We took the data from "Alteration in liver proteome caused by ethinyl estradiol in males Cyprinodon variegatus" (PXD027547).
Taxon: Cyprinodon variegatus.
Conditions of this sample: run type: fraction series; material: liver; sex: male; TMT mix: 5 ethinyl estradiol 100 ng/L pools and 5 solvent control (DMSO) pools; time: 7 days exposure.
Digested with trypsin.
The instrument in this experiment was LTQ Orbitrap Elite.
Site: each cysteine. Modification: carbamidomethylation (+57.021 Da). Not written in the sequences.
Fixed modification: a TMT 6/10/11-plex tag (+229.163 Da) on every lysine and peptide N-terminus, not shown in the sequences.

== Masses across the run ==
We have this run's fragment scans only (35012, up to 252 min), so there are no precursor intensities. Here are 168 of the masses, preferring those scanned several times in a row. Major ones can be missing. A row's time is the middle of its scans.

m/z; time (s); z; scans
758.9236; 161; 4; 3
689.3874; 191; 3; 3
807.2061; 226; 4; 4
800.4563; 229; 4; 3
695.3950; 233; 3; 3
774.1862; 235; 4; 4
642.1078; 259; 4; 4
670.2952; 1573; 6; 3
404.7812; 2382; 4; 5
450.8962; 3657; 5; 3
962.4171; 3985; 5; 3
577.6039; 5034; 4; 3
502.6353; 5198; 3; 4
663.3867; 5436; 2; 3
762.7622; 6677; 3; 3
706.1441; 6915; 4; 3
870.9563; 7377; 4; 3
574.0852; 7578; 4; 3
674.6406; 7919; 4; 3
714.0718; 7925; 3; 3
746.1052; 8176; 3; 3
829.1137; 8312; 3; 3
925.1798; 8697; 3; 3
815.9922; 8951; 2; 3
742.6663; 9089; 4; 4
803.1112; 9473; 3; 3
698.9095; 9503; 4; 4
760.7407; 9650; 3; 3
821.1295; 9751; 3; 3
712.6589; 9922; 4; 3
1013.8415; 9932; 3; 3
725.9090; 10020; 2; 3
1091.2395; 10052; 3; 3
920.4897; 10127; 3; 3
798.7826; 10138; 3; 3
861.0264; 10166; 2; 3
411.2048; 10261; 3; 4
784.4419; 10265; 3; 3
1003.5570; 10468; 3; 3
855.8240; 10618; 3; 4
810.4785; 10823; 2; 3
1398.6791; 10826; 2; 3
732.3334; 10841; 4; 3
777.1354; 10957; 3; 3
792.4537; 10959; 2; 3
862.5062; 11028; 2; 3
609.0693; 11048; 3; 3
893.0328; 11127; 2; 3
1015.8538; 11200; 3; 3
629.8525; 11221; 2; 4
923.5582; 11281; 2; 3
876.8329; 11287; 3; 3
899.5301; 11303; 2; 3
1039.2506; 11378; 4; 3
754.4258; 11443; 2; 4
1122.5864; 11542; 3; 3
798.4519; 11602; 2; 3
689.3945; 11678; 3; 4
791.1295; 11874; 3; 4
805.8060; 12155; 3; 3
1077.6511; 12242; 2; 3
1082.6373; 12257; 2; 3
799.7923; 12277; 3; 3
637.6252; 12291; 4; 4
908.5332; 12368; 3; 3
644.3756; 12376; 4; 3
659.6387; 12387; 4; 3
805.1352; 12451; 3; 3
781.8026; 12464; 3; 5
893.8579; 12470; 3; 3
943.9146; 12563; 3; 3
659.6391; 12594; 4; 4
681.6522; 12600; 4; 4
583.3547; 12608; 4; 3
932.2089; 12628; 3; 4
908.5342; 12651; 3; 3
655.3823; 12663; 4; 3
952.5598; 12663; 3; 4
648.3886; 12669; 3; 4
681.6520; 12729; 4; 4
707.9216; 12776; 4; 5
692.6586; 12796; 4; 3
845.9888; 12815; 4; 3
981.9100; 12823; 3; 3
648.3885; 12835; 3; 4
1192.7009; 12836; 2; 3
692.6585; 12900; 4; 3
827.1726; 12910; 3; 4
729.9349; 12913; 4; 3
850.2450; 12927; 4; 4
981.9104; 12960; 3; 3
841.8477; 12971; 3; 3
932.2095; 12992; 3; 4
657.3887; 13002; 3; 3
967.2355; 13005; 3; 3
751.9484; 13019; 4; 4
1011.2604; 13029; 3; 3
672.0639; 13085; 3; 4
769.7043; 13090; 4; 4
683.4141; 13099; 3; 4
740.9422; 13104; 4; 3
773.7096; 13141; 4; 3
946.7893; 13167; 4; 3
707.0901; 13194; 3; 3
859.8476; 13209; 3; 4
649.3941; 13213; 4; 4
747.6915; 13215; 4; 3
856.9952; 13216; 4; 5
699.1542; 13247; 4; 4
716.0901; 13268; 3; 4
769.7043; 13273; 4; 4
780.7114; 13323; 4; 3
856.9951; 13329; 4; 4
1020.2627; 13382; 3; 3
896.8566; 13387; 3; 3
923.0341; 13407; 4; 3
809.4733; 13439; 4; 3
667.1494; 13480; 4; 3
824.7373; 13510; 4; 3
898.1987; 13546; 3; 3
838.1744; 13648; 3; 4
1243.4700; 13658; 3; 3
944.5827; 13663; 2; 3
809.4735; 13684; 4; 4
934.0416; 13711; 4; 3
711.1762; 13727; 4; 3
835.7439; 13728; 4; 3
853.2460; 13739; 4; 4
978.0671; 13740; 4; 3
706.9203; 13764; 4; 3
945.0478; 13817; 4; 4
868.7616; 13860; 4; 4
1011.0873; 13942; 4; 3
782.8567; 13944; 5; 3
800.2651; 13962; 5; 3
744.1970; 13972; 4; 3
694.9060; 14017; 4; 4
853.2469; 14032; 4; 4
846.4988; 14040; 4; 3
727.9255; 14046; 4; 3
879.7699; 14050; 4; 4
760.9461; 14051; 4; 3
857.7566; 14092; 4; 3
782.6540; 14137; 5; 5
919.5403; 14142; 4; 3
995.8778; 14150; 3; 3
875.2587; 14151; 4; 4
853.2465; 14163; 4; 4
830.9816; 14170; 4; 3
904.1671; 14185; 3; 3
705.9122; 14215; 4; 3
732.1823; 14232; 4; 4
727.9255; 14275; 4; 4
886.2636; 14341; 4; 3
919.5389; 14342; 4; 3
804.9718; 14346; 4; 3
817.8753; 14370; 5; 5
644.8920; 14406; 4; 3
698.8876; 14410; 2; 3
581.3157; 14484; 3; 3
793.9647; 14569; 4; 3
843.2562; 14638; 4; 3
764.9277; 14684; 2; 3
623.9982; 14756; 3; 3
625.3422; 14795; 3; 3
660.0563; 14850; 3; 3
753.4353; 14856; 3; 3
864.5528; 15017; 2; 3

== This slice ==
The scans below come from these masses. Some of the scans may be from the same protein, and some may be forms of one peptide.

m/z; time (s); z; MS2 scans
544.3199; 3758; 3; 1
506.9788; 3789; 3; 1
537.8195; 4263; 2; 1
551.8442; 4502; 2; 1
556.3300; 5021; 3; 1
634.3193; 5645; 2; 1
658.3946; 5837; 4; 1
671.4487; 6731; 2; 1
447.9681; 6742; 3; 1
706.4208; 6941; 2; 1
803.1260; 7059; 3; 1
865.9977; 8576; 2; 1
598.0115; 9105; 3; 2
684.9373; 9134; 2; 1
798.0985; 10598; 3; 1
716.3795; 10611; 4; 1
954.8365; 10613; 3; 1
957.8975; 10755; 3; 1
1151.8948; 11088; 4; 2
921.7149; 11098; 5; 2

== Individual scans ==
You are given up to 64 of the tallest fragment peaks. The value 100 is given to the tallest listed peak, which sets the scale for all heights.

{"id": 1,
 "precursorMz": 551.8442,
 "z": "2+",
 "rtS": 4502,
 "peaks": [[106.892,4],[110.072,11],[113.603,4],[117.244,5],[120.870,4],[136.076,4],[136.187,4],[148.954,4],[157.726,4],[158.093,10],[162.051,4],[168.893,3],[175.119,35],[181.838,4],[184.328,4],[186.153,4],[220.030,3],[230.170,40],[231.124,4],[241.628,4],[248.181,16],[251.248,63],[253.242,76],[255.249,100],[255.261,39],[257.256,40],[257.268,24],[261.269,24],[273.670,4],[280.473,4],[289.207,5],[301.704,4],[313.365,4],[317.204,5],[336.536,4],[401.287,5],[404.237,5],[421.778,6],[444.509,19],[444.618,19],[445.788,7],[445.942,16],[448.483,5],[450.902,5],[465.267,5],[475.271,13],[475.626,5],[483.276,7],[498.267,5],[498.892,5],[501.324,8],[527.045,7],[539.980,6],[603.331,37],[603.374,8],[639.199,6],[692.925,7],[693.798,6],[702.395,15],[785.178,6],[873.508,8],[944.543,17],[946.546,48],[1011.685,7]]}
Fragment ions: 230.17 (intact tag); 603.33 (b4+); 175.12 (y1+); 702.40 (b5+); 475.27 (b3+); 158.09 (y1-NH3+); 289.21 (a1+); 317.20 (b1+); 401.29 (y3+); 404.24 (b2+)
Best candidate: SSAQVLLR, probable, 90%

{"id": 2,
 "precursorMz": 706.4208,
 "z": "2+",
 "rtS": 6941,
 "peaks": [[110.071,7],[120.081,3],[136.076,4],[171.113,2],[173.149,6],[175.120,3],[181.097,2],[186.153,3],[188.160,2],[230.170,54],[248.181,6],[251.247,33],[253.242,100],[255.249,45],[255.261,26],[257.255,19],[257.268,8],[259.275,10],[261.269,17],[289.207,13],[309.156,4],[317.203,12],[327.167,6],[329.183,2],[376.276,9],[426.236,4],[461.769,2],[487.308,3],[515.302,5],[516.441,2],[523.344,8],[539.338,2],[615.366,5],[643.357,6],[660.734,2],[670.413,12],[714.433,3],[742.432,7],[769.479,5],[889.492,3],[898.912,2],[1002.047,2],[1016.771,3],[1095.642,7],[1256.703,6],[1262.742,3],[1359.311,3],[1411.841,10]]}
Fragment ions: 230.17 (intact tag); 289.21 (a1+); 317.20 (b1+); 670.41 (y3+); 1411.84 (parent+); 376.28 (y1+); 523.34 (y2+); 1095.64 (y7+); 742.43 (b5+); 643.36 (b4+); 515.30 (b3+); 615.37 (a4+); 769.48 (y4+); 889.49 (b6+); 487.31 (a3+); 714.43 (a5+); 120.08 (imm. F)
Best candidate: SPTQVFFK, confident, 99%

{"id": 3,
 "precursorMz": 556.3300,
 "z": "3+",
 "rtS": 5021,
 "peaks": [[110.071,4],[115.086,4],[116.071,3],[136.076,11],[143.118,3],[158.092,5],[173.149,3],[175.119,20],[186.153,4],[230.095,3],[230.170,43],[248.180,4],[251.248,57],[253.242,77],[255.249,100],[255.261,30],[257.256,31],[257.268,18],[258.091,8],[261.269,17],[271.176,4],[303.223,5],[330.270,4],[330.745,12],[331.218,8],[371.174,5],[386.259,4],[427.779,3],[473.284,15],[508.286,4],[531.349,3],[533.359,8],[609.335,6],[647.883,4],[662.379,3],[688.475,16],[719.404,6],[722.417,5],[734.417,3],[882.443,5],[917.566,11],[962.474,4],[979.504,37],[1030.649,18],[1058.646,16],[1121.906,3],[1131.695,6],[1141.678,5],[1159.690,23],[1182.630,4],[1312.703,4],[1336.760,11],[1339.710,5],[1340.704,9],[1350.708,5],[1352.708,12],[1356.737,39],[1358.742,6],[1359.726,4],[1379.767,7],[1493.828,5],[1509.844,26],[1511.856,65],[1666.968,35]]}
Fragment ions: 230.17 (intact tag); 979.50 (y8+); 1666.97 (parent+); 1159.69 (b6+); 175.12 (y1+); 1030.65 (a5+); 688.48 (b2+); 1058.65 (b5+); 473.28 (b4++); 1336.76 (y9+); 136.08 (imm. Y); 331.22 (b1+); 1379.77 (b8+); 609.34 (y5+); 1131.70 (a6+); 158.09 (y1-NH3+); 1141.68 (b6-H2O+); 303.22 (a1+); 722.42 (y6+); 371.17 (int. PCI); 882.44 (y7+); 508.29 (y4+); 962.47 (y8-NH3+); 271.18 (y2-NH3+)
Best candidate: TKPCITYGLR, confident, 99%

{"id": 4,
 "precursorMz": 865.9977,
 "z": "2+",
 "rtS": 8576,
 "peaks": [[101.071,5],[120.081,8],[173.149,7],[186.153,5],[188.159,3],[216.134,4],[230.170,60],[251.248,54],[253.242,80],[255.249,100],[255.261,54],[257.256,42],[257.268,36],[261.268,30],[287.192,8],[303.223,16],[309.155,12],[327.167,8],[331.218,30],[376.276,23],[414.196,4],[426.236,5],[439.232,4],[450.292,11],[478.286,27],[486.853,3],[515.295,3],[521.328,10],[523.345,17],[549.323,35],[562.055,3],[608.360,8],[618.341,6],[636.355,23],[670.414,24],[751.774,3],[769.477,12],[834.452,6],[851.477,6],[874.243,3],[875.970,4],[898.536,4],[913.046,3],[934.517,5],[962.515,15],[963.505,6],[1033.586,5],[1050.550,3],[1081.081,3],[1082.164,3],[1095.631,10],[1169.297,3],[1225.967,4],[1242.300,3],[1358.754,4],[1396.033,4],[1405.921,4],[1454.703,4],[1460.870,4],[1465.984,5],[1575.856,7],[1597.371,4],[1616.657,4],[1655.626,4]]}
Against scan 2, the neutral mass is about 319.15 Da heavier. Recurring here: scan 2's y1+, y2+, y3+, y4+ and y7+. Shifted by that mass: scan 2's b1+ to 636.36 (b4+ here), b3+ to 834.45 (b6+ here), b4+ to 962.52 (b7+ here).
Fragment ions: 230.17 (intact tag); 549.32 (b3+); 331.22 (b1+); 478.29 (b2+); 670.41 (y3+); 376.28 (y1+); 636.36 (b4+); 523.35 (y2+); 303.22 (a1+); 962.52 (b7+); 309.16 (int. PTQ-H2O); 769.48 (y4+); 450.29 (a2+); 1095.63 (y7+); 521.33 (a3+); 327.17 (int. PTQ); 608.36 (a4+); 120.08 (imm. F); 618.34 (b4-H2O+); 834.45 (b6+); 426.24 (int. PTQV); 934.52 (a7+); 101.07 (imm. Q); 414.20 (int. SPTQ)
Best candidate: TFASPTQVFFK, confident, 99%

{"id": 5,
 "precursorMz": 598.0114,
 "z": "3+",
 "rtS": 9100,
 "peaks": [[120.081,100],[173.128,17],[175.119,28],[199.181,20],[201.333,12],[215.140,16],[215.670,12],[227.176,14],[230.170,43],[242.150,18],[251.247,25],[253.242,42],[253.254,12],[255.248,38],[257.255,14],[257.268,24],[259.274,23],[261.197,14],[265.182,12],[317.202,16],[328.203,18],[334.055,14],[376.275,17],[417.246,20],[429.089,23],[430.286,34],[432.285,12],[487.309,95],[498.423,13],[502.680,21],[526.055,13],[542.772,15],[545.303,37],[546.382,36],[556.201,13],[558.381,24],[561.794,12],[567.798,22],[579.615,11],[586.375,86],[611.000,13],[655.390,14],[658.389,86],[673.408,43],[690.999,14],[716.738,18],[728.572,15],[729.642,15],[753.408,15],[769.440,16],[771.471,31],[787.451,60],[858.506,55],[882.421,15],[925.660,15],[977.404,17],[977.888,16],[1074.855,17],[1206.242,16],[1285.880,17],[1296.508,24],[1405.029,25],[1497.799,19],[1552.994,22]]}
Fragment ions: 120.08 (imm. F); 487.31 (b3+); 586.38 (b4+); 658.39 (y5+); 787.45 (b6+); 858.51 (y7+); 673.41 (b5+); 230.17 (intact tag); 545.30 (y4+); 430.29 (b2+); 771.47 (y6+); 175.12 (y1+); 558.38 (a4+); 199.18 (int. IL-CO); 417.25 (y3+); 242.15 (int. LQ); 317.20 (b1+); 769.44 (b6-H2O+); 227.18 (int. IL)
Best candidate: SIGVSNFSILQLER, confident, 99%

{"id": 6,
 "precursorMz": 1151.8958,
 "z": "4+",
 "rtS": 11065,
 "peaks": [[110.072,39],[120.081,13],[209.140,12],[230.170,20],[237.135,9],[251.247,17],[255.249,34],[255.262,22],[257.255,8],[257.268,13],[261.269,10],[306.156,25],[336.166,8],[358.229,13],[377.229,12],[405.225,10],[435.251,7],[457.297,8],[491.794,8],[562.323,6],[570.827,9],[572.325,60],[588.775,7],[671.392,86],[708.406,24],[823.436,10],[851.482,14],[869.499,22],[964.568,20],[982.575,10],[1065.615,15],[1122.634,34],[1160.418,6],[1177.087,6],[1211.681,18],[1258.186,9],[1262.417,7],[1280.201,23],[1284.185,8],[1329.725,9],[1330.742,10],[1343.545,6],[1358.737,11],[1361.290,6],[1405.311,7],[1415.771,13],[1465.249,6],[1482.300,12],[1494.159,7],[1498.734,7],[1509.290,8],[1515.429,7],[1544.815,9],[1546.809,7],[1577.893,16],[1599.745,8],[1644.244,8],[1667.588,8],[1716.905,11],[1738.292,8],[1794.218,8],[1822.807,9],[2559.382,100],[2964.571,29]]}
Fragment ions: 2559.38 (y22+); 671.39 (b4+); 572.33 (b3+); 110.07 (imm. H); 1122.63 (b20++); 306.16 (int. PAH); 708.41 (y5+); 1280.20 (y22++); 869.50 (b6+); 230.17 (intact tag); 964.57 (b7-H2O+); 1211.68 (b10+); 1065.62 (b8-H2O+); 851.48 (b6-H2O+); 1415.77 (b12+); 358.23 (b1+); 120.08 (imm. F); 1482.30 (y26++); 209.14 (int. HV-CO); 1358.74 (b11+); 823.44 (y6+); 982.58 (b7+); 405.23 (int. PAHV); 1329.73 (y23++); 237.14 (int. HV); 457.30 (b2+); 1498.73 (y12+)
Best candidate: QVDVPTLTGAFGILPAHVPTLQVLRPGVVTVFNDDGSSTK, probable, 90%

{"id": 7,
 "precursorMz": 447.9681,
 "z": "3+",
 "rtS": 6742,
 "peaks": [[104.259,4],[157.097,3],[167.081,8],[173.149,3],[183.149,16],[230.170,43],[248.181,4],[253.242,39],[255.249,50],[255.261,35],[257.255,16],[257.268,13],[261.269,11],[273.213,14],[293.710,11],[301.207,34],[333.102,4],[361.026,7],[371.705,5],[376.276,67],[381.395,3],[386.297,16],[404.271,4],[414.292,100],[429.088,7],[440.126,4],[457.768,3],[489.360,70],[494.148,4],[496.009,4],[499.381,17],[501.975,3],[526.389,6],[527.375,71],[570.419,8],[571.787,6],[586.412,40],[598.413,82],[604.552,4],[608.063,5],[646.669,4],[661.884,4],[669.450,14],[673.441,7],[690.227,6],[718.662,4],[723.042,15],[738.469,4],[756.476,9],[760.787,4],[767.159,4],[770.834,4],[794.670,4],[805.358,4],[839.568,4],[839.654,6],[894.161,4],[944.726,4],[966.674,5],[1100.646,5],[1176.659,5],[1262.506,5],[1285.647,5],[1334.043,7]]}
Fragment ions: 414.29 (b2+); 598.41 (b4+); 527.38 (b3+); 489.36 (y2+); 376.28 (y1+); 230.17 (intact tag); 586.41 (y3+); 301.21 (b1+); 499.38 (a3+); 386.30 (a2+); 669.45 (b5+); 273.21 (a1+); 293.71 (y3++); 756.48 (b6+); 570.42 (a4+); 673.44 (y4+); 738.47 (b6-H2O+)
Best candidate: ALIAASPLK, confident, 99%

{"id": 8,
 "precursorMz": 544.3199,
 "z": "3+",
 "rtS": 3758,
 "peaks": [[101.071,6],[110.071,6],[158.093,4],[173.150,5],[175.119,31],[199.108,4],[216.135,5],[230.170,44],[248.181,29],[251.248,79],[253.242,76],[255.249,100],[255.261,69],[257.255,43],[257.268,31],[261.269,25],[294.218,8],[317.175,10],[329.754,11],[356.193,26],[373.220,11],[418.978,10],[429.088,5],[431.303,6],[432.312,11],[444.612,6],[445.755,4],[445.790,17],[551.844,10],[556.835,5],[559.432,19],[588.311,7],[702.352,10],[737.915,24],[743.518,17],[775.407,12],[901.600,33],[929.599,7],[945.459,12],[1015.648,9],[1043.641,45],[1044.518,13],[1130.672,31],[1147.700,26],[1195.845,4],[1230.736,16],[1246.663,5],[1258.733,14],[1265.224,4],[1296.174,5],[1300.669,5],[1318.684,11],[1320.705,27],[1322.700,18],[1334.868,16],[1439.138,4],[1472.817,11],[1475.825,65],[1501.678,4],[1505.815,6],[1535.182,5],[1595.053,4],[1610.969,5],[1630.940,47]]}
Fragment ions: 1630.94 (parent+); 1043.64 (b5+); 230.17 (intact tag); 901.60 (a4+); 1130.67 (b6+); 175.12 (y1+); 356.19 (y3-NH3+); 559.43 (a1+); 743.52 (b3+); 1230.74 (a7+); 1258.73 (b7+); 1044.52 (y9+); 945.46 (y8+); 373.22 (y3+); 702.35 (y6+); 1015.65 (a5+); 294.22 (b1++); 929.60 (b4+); 588.31 (y5+); 101.07 (imm. Q); 556.84 (b6-H2O++); 158.09 (y1-NH3+)
Best candidate: KVGWNSQPTR, confident, 99%

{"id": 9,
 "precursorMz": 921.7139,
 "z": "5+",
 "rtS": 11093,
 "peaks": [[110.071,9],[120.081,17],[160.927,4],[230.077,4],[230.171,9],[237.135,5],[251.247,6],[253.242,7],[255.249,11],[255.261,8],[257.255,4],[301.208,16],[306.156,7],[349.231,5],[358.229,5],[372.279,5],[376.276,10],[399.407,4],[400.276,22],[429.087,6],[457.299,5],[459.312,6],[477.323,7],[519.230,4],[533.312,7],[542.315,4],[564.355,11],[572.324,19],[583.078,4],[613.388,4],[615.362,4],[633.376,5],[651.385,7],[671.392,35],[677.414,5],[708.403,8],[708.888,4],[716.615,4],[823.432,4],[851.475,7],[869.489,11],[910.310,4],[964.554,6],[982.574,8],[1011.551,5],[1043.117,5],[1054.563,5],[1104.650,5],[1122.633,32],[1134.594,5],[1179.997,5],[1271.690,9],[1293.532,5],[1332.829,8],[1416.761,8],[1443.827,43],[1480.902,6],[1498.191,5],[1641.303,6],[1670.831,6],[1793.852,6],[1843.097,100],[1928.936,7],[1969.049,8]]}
Same neutral mass as scan 6, in a different charge state and at about the same time. The peaks in common include scan 6's b2+, b3+, b4+, b6+, b7+, b20++, y5+ and y6+.
Fragment ions: 671.39 (b4+); 1122.63 (b20++); 572.32 (b3+); 120.08 (imm. F); 564.36 (y3+); 869.49 (b6+); 376.28 (y1+); 230.17 (intact tag); 110.07 (imm. H); 1271.69 (y22-NH3++); 708.40 (y5+); 982.57 (b7+); 1969.05 (b36-NH3++); 851.48 (b6-H2O+); 306.16 (int. PAH); 651.39 (y4+); 477.32 (y2+); 964.55 (b7-H2O+); 459.31 (y2-H2O+); 457.30 (b2+); 633.38 (y4-H2O+); 358.23 (b1+); 823.43 (y6+)
Best candidate: QVDVPTLTGAFGILPAHVPTLQVLRPGVVTVFNDDGSSTK, probable, 90%

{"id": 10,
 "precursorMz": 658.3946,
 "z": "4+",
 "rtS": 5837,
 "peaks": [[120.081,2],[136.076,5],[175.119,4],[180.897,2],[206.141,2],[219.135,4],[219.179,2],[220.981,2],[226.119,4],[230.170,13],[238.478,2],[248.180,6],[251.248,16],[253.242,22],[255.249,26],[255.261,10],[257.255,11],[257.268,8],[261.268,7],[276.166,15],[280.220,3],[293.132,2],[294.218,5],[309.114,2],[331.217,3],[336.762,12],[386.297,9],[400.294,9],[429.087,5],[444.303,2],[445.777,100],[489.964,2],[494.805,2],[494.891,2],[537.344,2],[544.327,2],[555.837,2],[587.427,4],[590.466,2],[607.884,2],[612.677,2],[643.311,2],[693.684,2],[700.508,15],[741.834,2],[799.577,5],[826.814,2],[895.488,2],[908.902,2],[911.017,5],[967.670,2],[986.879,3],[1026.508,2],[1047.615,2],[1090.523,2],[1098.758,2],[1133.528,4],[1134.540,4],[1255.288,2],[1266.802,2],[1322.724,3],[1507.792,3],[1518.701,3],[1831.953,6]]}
Fragment ions: 700.51 (b2+); 276.17 (y2+); 230.17 (intact tag); 400.29 (b3++); 1831.95 (y14+); 799.58 (b3+); 294.22 (b1++); 587.43 (b1+); 1134.54 (y10+ M+1); 175.12 (y1+); 1133.53 (y10+); 120.08 (imm. F)
Best candidate: KLVPPFKPQVTSETDTR, probable, 90%

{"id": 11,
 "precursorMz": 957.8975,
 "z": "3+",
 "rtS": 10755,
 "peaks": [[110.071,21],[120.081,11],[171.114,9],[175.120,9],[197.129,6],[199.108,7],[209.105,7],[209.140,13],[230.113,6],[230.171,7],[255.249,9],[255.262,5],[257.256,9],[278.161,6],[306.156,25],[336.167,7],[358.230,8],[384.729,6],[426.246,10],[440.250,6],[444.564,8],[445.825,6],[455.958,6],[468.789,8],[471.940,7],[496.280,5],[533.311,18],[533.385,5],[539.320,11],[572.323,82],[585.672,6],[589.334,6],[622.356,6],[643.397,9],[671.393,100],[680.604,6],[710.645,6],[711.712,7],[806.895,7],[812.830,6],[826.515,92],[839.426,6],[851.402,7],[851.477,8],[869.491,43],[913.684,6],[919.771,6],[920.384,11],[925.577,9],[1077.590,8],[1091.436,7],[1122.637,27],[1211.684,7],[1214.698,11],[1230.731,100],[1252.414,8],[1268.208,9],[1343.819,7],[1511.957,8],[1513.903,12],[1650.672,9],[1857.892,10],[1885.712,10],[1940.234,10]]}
Against scan 9, this peptide measures about 1732.86 Da lighter. The peaks in common include that scan's b1+, b3+, b4+, b6+ and b20++.
Fragment ions: 1230.73 (y11+); 671.39 (b4+); 826.52 (y7+); 572.32 (b3+); 869.49 (b6+); 1122.64 (b20++); 306.16 (int. PAH); 110.07 (imm. H); 1513.90 (y14+); 539.32 (int. PTLQV); 120.08 (imm. F); 175.12 (y1+); 643.40 (a4+); 171.11 (int. GI); 925.58 (y8+); 358.23 (b1+); 851.48 (b6-H2O+); 1211.68 (b10+); 1343.82 (y12+); 209.11 (int. AH); 230.17 (intact tag); 199.11 (int. PT); 230.11 (int. TGA); 197.13 (int. VP); 440.25 (int. PTLQ)
Best candidate: QVDVPTLTGAFGILPAHVPTLQVLR, confident, 99%

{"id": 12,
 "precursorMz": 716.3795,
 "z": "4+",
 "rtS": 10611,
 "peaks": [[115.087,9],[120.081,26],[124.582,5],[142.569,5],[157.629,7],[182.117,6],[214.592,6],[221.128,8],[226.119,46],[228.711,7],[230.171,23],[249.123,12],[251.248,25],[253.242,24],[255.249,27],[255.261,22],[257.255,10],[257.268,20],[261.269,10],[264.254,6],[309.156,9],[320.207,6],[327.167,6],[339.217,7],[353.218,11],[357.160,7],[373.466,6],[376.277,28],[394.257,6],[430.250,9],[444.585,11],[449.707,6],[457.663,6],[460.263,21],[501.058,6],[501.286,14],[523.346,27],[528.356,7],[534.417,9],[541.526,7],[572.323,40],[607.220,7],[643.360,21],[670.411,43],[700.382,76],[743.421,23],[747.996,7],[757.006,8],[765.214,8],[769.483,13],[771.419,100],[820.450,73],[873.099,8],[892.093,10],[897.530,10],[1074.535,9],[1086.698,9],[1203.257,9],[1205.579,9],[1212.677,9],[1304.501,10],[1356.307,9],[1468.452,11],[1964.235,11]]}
Relative to scan 4, the neutral mass is about 1131.51 Da heavier. Shared peaks include scan 4's y1+, y2+, y3+ and y4+.
Fragment ions: 771.42 (b7+); 700.38 (b6+); 226.12 (int. GAP); 670.41 (y3+); 572.32 (b4+); 376.28 (y1+); 523.35 (y2+); 120.08 (imm. F); 230.17 (intact tag); 743.42 (a7+); 643.36 (b5+); 501.29 (b3+); 769.48 (y4+); 430.25 (b2+); 309.16 (int. PTQ-H2O); 357.16 (int. PQM); 327.17 (int. PTQ)
Best candidate: AEAAAGAPQMSFTFASPTQVFFK, confident, 99%

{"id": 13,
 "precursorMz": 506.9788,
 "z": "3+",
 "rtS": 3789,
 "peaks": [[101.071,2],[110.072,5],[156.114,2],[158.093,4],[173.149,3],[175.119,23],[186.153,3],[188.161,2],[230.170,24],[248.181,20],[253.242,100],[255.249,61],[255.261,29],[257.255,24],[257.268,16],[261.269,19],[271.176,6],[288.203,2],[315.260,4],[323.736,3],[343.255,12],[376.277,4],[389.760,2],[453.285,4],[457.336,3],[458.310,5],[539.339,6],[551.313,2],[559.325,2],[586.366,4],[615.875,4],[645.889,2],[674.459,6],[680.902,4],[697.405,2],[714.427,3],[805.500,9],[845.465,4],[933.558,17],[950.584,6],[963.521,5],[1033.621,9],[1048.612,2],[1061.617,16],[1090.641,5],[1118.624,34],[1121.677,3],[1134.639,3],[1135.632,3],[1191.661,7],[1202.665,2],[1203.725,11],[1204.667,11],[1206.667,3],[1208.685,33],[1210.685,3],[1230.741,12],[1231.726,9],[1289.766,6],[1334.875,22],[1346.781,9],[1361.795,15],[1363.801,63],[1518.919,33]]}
Fragment ions: 1518.92 (parent+); 230.17 (intact tag); 175.12 (y1+); 933.56 (b4+); 1061.62 (b5+); 1203.73 (a7+); 1231.73 (b7+); 805.50 (b3+); 1033.62 (a5+); 674.46 (b2+); 271.18 (y2-NH3+); 458.31 (y4+); 845.47 (y7+); 158.09 (y1-NH3+); 586.37 (y5+); 714.43 (y6+); 288.20 (y2+); 551.31 (b6-NH3++); 101.07 (imm. Q); 697.41 (y6-NH3+)
Best candidate: SKMQQGIIR, confident, 99%

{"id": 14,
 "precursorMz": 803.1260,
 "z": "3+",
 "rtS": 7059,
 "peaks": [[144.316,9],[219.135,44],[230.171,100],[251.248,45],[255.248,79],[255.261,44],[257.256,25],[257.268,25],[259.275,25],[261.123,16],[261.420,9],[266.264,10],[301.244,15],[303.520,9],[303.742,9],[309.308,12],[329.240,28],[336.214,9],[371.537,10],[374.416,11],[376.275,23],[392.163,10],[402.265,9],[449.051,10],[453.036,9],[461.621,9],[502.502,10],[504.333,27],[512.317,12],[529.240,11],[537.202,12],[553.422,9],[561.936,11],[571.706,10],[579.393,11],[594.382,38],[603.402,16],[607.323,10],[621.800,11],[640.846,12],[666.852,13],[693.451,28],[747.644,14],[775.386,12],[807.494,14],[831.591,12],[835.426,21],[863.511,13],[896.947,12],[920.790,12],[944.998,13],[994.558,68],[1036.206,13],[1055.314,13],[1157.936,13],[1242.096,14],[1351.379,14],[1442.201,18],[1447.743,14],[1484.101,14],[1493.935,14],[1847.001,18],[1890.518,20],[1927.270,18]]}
Fragment ions: 230.17 (intact tag); 994.56 (y6+); 594.38 (b4+); 329.24 (b1+); 693.45 (b5+); 504.33 (y2+); 376.28 (y1+); 603.40 (y3+); 301.24 (a1+); 807.49 (b6+); 392.16 (int. PYM); 607.32 (int. PPAVNQ)
Best candidate: VPPAVNQVELHPYMVQK, confident, 99%

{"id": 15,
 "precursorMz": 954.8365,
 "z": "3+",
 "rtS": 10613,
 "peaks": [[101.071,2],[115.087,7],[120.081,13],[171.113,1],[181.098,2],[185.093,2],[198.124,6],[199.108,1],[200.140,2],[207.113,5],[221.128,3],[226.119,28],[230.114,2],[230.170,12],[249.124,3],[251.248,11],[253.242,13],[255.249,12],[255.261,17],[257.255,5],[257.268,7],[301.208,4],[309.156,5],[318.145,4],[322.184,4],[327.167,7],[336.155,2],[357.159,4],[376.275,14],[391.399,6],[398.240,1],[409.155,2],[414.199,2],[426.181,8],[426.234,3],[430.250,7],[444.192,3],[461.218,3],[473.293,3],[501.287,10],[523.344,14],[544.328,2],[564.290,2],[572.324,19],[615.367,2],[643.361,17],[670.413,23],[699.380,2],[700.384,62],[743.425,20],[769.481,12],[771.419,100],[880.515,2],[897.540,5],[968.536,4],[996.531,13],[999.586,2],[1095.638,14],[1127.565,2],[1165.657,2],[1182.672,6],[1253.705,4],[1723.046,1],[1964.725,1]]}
Same neutral mass as scan 12, in a different charge state and at about the same time. The peaks in common include that scan's b4+, b5+, b6+, b7+, y1+, y2+, y3+ and y4+.
Fragment ions: 771.42 (b7+); 700.38 (b6+); 226.12 (int. PQ); 670.41 (y3+); 743.43 (a7+); 572.32 (b4+); 643.36 (b5+); 523.34 (y2+); 1095.64 (y7+); 376.28 (y1+); 120.08 (imm. F); 996.53 (b9+); 230.17 (intact tag); 769.48 (y4+); 501.29 (b3+); 327.17 (int. PTQ); 430.25 (b2+); 198.12 (int. PQ-CO); 1182.67 (y8+); 309.16 (int. PTQ-H2O); 897.54 (y5+); 1253.71 (y9+); 318.15 (int. SFT-H2O); 357.16 (int. PQM); 301.21 (b1+); 968.54 (a9+); 221.13 (int. FT-CO); 249.12 (int. FT); 444.19 (int. PQMS); 426.23 (int. PTQV); 473.29 (a3+); 1127.57 (b10+); 880.52 (y5-NH3+); 181.10 (int. PT-H2O); 414.20 (int. SPTQ); 101.07 (imm. Q); 615.37 (a5+); 544.33 (a4+); 185.09 (int. SP); 336.16 (int. SFT); 230.11 (int. TQ); 171.11 (int. PT-CO); 199.11 (int. PT)
Best candidate: AEAAAGAPQMSFTFASPTQVFFK, confident, 99%

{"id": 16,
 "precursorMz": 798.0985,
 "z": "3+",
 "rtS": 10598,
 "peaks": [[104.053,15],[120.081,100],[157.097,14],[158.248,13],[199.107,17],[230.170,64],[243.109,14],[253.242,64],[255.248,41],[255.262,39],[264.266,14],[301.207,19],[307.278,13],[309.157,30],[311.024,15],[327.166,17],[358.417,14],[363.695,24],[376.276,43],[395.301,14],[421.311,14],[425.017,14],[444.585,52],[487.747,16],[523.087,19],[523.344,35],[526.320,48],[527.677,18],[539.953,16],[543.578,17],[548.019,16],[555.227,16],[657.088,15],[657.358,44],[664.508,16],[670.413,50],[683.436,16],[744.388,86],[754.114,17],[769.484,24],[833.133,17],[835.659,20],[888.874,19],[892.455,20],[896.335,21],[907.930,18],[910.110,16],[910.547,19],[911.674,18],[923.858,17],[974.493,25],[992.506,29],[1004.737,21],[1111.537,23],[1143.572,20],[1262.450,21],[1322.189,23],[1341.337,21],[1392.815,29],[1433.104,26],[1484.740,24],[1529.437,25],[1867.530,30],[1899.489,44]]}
Against scan 15, this peptide measures about 470.21 Da lighter. Recurring here: that scan's b1+, y1+, y2+, y3+ and y4+. Shifted by that mass: scan 15's b9+ to 526.32 (b3+ here), b10+ to 657.36 (b4+ here).
Fragment ions: 120.08 (imm. F); 744.39 (b5+); 230.17 (intact tag); 670.41 (y3+); 526.32 (b3+); 657.36 (b4+); 376.28 (y1+); 523.34 (y2+); 309.16 (int. PTQ-H2O); 992.51 (b7+); 974.49 (b7-H2O+); 769.48 (y4+); 301.21 (b1+); 327.17 (int. PTQ); 104.05 (imm. M)
Best candidate: APQMSFTFASPTQVFFK, confident, 99%

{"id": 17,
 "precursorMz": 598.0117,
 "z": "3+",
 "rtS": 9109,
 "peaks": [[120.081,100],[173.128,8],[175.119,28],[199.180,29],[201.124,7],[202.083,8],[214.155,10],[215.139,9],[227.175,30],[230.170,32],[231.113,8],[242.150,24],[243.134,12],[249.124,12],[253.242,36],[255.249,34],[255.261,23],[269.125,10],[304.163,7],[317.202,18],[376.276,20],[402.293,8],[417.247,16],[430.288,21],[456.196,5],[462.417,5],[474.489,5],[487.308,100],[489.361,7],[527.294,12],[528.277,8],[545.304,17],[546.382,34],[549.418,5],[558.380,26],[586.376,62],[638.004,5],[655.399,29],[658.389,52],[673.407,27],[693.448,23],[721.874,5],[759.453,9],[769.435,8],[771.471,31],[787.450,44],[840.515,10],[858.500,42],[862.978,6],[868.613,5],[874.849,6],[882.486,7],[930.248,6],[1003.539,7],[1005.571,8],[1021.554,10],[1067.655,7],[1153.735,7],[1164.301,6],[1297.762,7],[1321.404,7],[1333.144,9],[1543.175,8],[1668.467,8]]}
Same precursor as scan 5 and at about the same time. Shared peaks include scan 5's b5+, b6+, y1+, y3+, y4+, y5+, y6+ and y7+.
Fragment ions: 120.08 (imm. F); 487.31 (b3+); 586.38 (b4+); 658.39 (y5+); 787.45 (b6+); 858.50 (y7+); 230.17 (intact tag); 771.47 (y6+); 227.18 (int. IL); 655.40 (b5-H2O+); 199.18 (int. IL-CO); 175.12 (y1+); 673.41 (b5+); 558.38 (a4+); 242.15 (int. LQ); 430.29 (b2+); 317.20 (b1+); 545.30 (y4+); 417.25 (y3+); 243.13 (int. LE); 527.29 (y4-H2O+); 1021.55 (b8+); 214.16 (int. LQ-CO); 759.45 (a6+); 215.14 (int. LE-CO); 202.08 (int. SN); 1005.57 (y8+); 769.44 (b6-H2O+); 528.28 (y4-NH3+); 173.13 (int. SI-CO); 402.29 (a2+); 201.12 (int. SI); 1003.54 (b8-H2O+); 304.16 (y2+)
Best candidate: SIGVSNFSILQLER, confident, 99%

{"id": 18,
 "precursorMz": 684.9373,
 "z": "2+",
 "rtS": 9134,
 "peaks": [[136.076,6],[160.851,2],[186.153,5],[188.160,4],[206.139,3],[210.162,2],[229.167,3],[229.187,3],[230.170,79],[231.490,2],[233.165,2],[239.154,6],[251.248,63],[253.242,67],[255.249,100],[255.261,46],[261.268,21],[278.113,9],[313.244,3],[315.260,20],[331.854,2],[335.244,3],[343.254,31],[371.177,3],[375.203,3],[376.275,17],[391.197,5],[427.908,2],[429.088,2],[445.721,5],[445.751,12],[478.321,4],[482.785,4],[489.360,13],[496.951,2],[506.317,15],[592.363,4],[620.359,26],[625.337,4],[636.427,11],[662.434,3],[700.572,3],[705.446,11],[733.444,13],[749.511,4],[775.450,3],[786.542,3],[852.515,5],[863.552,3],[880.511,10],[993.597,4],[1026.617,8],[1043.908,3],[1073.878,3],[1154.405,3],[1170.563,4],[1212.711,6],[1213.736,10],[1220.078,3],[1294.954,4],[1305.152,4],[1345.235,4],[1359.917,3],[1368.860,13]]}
Fragment ions: 230.17 (intact tag); 343.25 (b1+); 620.36 (b3+); 315.26 (a1+); 376.28 (y1+); 506.32 (b2+); 733.44 (b4+); 1368.86 (parent+); 489.36 (y2+); 705.45 (a4+); 636.43 (y3+); 880.51 (b5+); 1026.62 (y6+); 136.08 (imm. Y); 391.20 (int. YNL); 852.52 (a5+); 749.51 (y4+); 478.32 (a2+); 993.60 (b6+); 592.36 (a3+); 863.55 (y5+); 375.20 (int. NLF)
Best candidate: LYNLFIK, confident, 99%

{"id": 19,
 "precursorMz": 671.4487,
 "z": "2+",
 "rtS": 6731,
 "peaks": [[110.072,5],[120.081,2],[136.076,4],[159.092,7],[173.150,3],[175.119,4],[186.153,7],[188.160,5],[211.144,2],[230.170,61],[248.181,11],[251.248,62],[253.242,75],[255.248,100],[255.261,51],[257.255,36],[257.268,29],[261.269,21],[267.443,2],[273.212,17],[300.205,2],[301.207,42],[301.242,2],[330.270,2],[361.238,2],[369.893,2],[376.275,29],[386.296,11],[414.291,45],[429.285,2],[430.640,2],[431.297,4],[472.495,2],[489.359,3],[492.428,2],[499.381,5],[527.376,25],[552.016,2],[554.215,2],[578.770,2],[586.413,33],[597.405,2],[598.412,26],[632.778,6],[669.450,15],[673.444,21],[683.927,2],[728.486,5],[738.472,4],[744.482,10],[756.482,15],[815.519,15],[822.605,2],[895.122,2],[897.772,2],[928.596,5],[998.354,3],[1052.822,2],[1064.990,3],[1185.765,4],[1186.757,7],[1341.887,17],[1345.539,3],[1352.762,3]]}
Same neutral mass as scan 7, at another charge and at about the same time. Recurring here: scan 7's b3+, b4+, b5+, b6+, y1+, y2+, y3+ and y4+.
Fragment ions: 230.17 (intact tag); 414.29 (b2+); 301.21 (b1+); 586.41 (y3+); 376.28 (y1+); 598.41 (b4+); 527.38 (b3+); 673.44 (y4+); 273.21 (a1+); 1341.89 (parent+); 815.52 (y6+); 756.48 (b6+); 669.45 (b5+); 386.30 (a2+); 744.48 (y5+); 499.38 (a3+); 928.60 (y7+); 728.49 (a6+); 738.47 (b6-H2O+); 489.36 (y2+)
Best candidate: ALIAASPLK, confident, 99%

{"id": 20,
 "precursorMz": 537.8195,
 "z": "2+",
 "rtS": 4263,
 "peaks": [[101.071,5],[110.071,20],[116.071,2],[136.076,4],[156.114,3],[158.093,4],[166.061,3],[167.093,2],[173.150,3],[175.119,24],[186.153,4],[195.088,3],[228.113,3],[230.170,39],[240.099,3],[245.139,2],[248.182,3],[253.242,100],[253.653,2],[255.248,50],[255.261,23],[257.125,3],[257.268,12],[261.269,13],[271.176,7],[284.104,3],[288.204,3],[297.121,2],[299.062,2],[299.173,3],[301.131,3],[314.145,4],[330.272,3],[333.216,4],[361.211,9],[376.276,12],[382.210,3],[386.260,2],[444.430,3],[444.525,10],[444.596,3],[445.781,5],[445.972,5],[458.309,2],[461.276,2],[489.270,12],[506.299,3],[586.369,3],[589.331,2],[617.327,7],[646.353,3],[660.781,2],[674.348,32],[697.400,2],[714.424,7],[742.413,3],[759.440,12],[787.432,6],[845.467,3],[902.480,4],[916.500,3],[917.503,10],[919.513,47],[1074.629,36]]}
Relative to scan 13, this peptide measures about 444.29 Da lighter. Recurring here: that scan's y1+, y2+, y4+, y5+ and y6+. Shifted by that mass: scan 13's b3+ to 361.21 (b1+ here), b4+ to 489.27 (b2+ here), b5+ to 617.33 (b3+ here), b7+ to 787.43 (b5+ here).
Fragment ions: 230.17 (intact tag); 1074.63 (parent+); 674.35 (b4+); 175.12 (y1+); 489.27 (b2+); 759.44 (a5+); 361.21 (b1+); 714.42 (y6+); 271.18 (y2-NH3+); 617.33 (b3+); 787.43 (b5+); 101.07 (imm. Q); 158.09 (y1-NH3+); 333.22 (a1+); 314.15 (int. QQG); 586.37 (y5+); 299.17 (int. QGI); 288.20 (y2+); 646.35 (a4+); 461.28 (a2+); 697.40 (y6-NH3+); 589.33 (a3+); 458.31 (y4+)
Best candidate: MQQGIIR, confident, 99%

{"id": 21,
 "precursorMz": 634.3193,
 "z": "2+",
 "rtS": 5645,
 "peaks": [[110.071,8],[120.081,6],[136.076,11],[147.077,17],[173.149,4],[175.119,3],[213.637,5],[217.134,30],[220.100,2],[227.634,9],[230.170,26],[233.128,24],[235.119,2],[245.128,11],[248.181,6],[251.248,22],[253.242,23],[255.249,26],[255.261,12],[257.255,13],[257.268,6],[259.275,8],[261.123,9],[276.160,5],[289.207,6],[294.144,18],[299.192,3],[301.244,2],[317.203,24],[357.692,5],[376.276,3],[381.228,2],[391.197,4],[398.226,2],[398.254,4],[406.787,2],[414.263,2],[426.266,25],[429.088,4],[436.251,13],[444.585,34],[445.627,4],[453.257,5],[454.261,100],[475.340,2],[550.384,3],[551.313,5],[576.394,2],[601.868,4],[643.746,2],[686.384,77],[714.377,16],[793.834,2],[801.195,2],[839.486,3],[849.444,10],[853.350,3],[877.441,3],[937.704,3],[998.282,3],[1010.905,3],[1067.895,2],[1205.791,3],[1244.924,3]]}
Fragment ions: 454.26 (b2+); 686.38 (a4+); 230.17 (intact tag); 426.27 (a2+); 317.20 (b1+); 294.14 (y2+); 147.08 (y1+); 714.38 (b4+); 436.25 (b2-H2O+); 136.08 (imm. Y); 849.44 (a5+); 110.07 (imm. H); 120.08 (imm. F); 289.21 (a1+); 357.69 (b4++); 551.31 (b3+); 391.20 (y3+); 877.44 (b5+)
Best candidate: SHPYYPFQ, confident, 99%

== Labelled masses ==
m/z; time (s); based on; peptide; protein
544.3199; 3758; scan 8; KVGWNSQPTR; Isobutyryl-CoA dehydrogenase, mitochondrial (A0A3Q2CB17)
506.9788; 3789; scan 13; SKMQQGIIR; alcohol dehydrogenase (NADP(+)) (A0A3Q2DG47)
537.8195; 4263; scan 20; MQQGIIR; alcohol dehydrogenase (NADP(+)) (A0A3Q2DG47)
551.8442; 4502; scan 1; SSAQVLLR; alcohol dehydrogenase (NADP(+)) (A0A3Q2DG47)
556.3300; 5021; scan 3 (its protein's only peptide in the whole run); TKPCITYGLR; Cytosolic non-specific dipeptidase (A0A3Q2FMK7) (rests on one peptide)
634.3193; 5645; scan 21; SHPYYPFQ; alcohol dehydrogenase (NADP(+)) (A0A3Q2DG47)
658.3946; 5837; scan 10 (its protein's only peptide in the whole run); KLVPPFKPQVTSETDTR; non-specific serine/threonine protein kinase (A0A3Q2D6I0) (rests on one peptide)
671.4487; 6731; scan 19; ALIAASPLK; SUCLA2
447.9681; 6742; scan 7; ALIAASPLK; SUCLA2
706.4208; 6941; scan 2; SPTQVFFK; ATP synthase F(1) complex subunit delta, mitochondrial (A0A3Q2E3D0)
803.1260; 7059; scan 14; VPPAVNQVELHPYMVQK; alcohol dehydrogenase (NADP(+)) (A0A3Q2DG47)
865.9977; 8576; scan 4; TFASPTQVFFK; ATP synthase F(1) complex subunit delta, mitochondrial (A0A3Q2E3D0)
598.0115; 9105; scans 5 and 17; SIGVSNFSILQLER; alcohol dehydrogenase (NADP(+)) (A0A3Q2DG47)
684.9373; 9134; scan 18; LYNLFIK; SUCLA2
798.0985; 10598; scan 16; APQMSFTFASPTQVFFK; ATP synthase F(1) complex subunit delta, mitochondrial (A0A3Q2E3D0)
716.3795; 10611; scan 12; AEAAAGAPQMSFTFASPTQVFFK; ATP synthase F(1) complex subunit delta, mitochondrial (A0A3Q2E3D0)
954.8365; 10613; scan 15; AEAAAGAPQMSFTFASPTQVFFK; ATP synthase F(1) complex subunit delta, mitochondrial (A0A3Q2E3D0)
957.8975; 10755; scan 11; QVDVPTLTGAFGILPAHVPTLQVLR; ATP synthase F(1) complex subunit delta, mitochondrial (A0A3Q2E3D0)
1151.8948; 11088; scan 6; QVDVPTLTGAFGILPAHVPTLQVLRPGVVTVFNDDGSSTK; ATP synthase F(1) complex subunit delta, mitochondrial (A0A3Q2E3D0)
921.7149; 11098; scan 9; QVDVPTLTGAFGILPAHVPTLQVLRPGVVTVFNDDGSSTK; ATP synthase F(1) complex subunit delta, mitochondrial (A0A3Q2E3D0)

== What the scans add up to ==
- Scans 1, 5, 13, 14, 17, 20 and 21: 6 peptides of alcohol dehydrogenase (NADP(+)) (A0A3Q2DG47). These scans cover residues 67-75, 162-175, 182-198, 252-259 and 314-321 of its 321 residues.
- Scans 2, 4, 6, 9, 11, 12, 15 and 16: 6 peptides of ATP synthase F(1) complex subunit delta, mitochondrial (A0A3Q2E3D0). These scans cover residues 21-43 and 49-88 of its 160 residues.
- Scans 7, 18 and 19: 2 peptides of Succinate--CoA ligase [ADP-forming] subunit beta, mitochondrial (SUCLA2, A0A3Q2DKI6). These scans cover residues 246-252 and 421-429 of its 466 residues.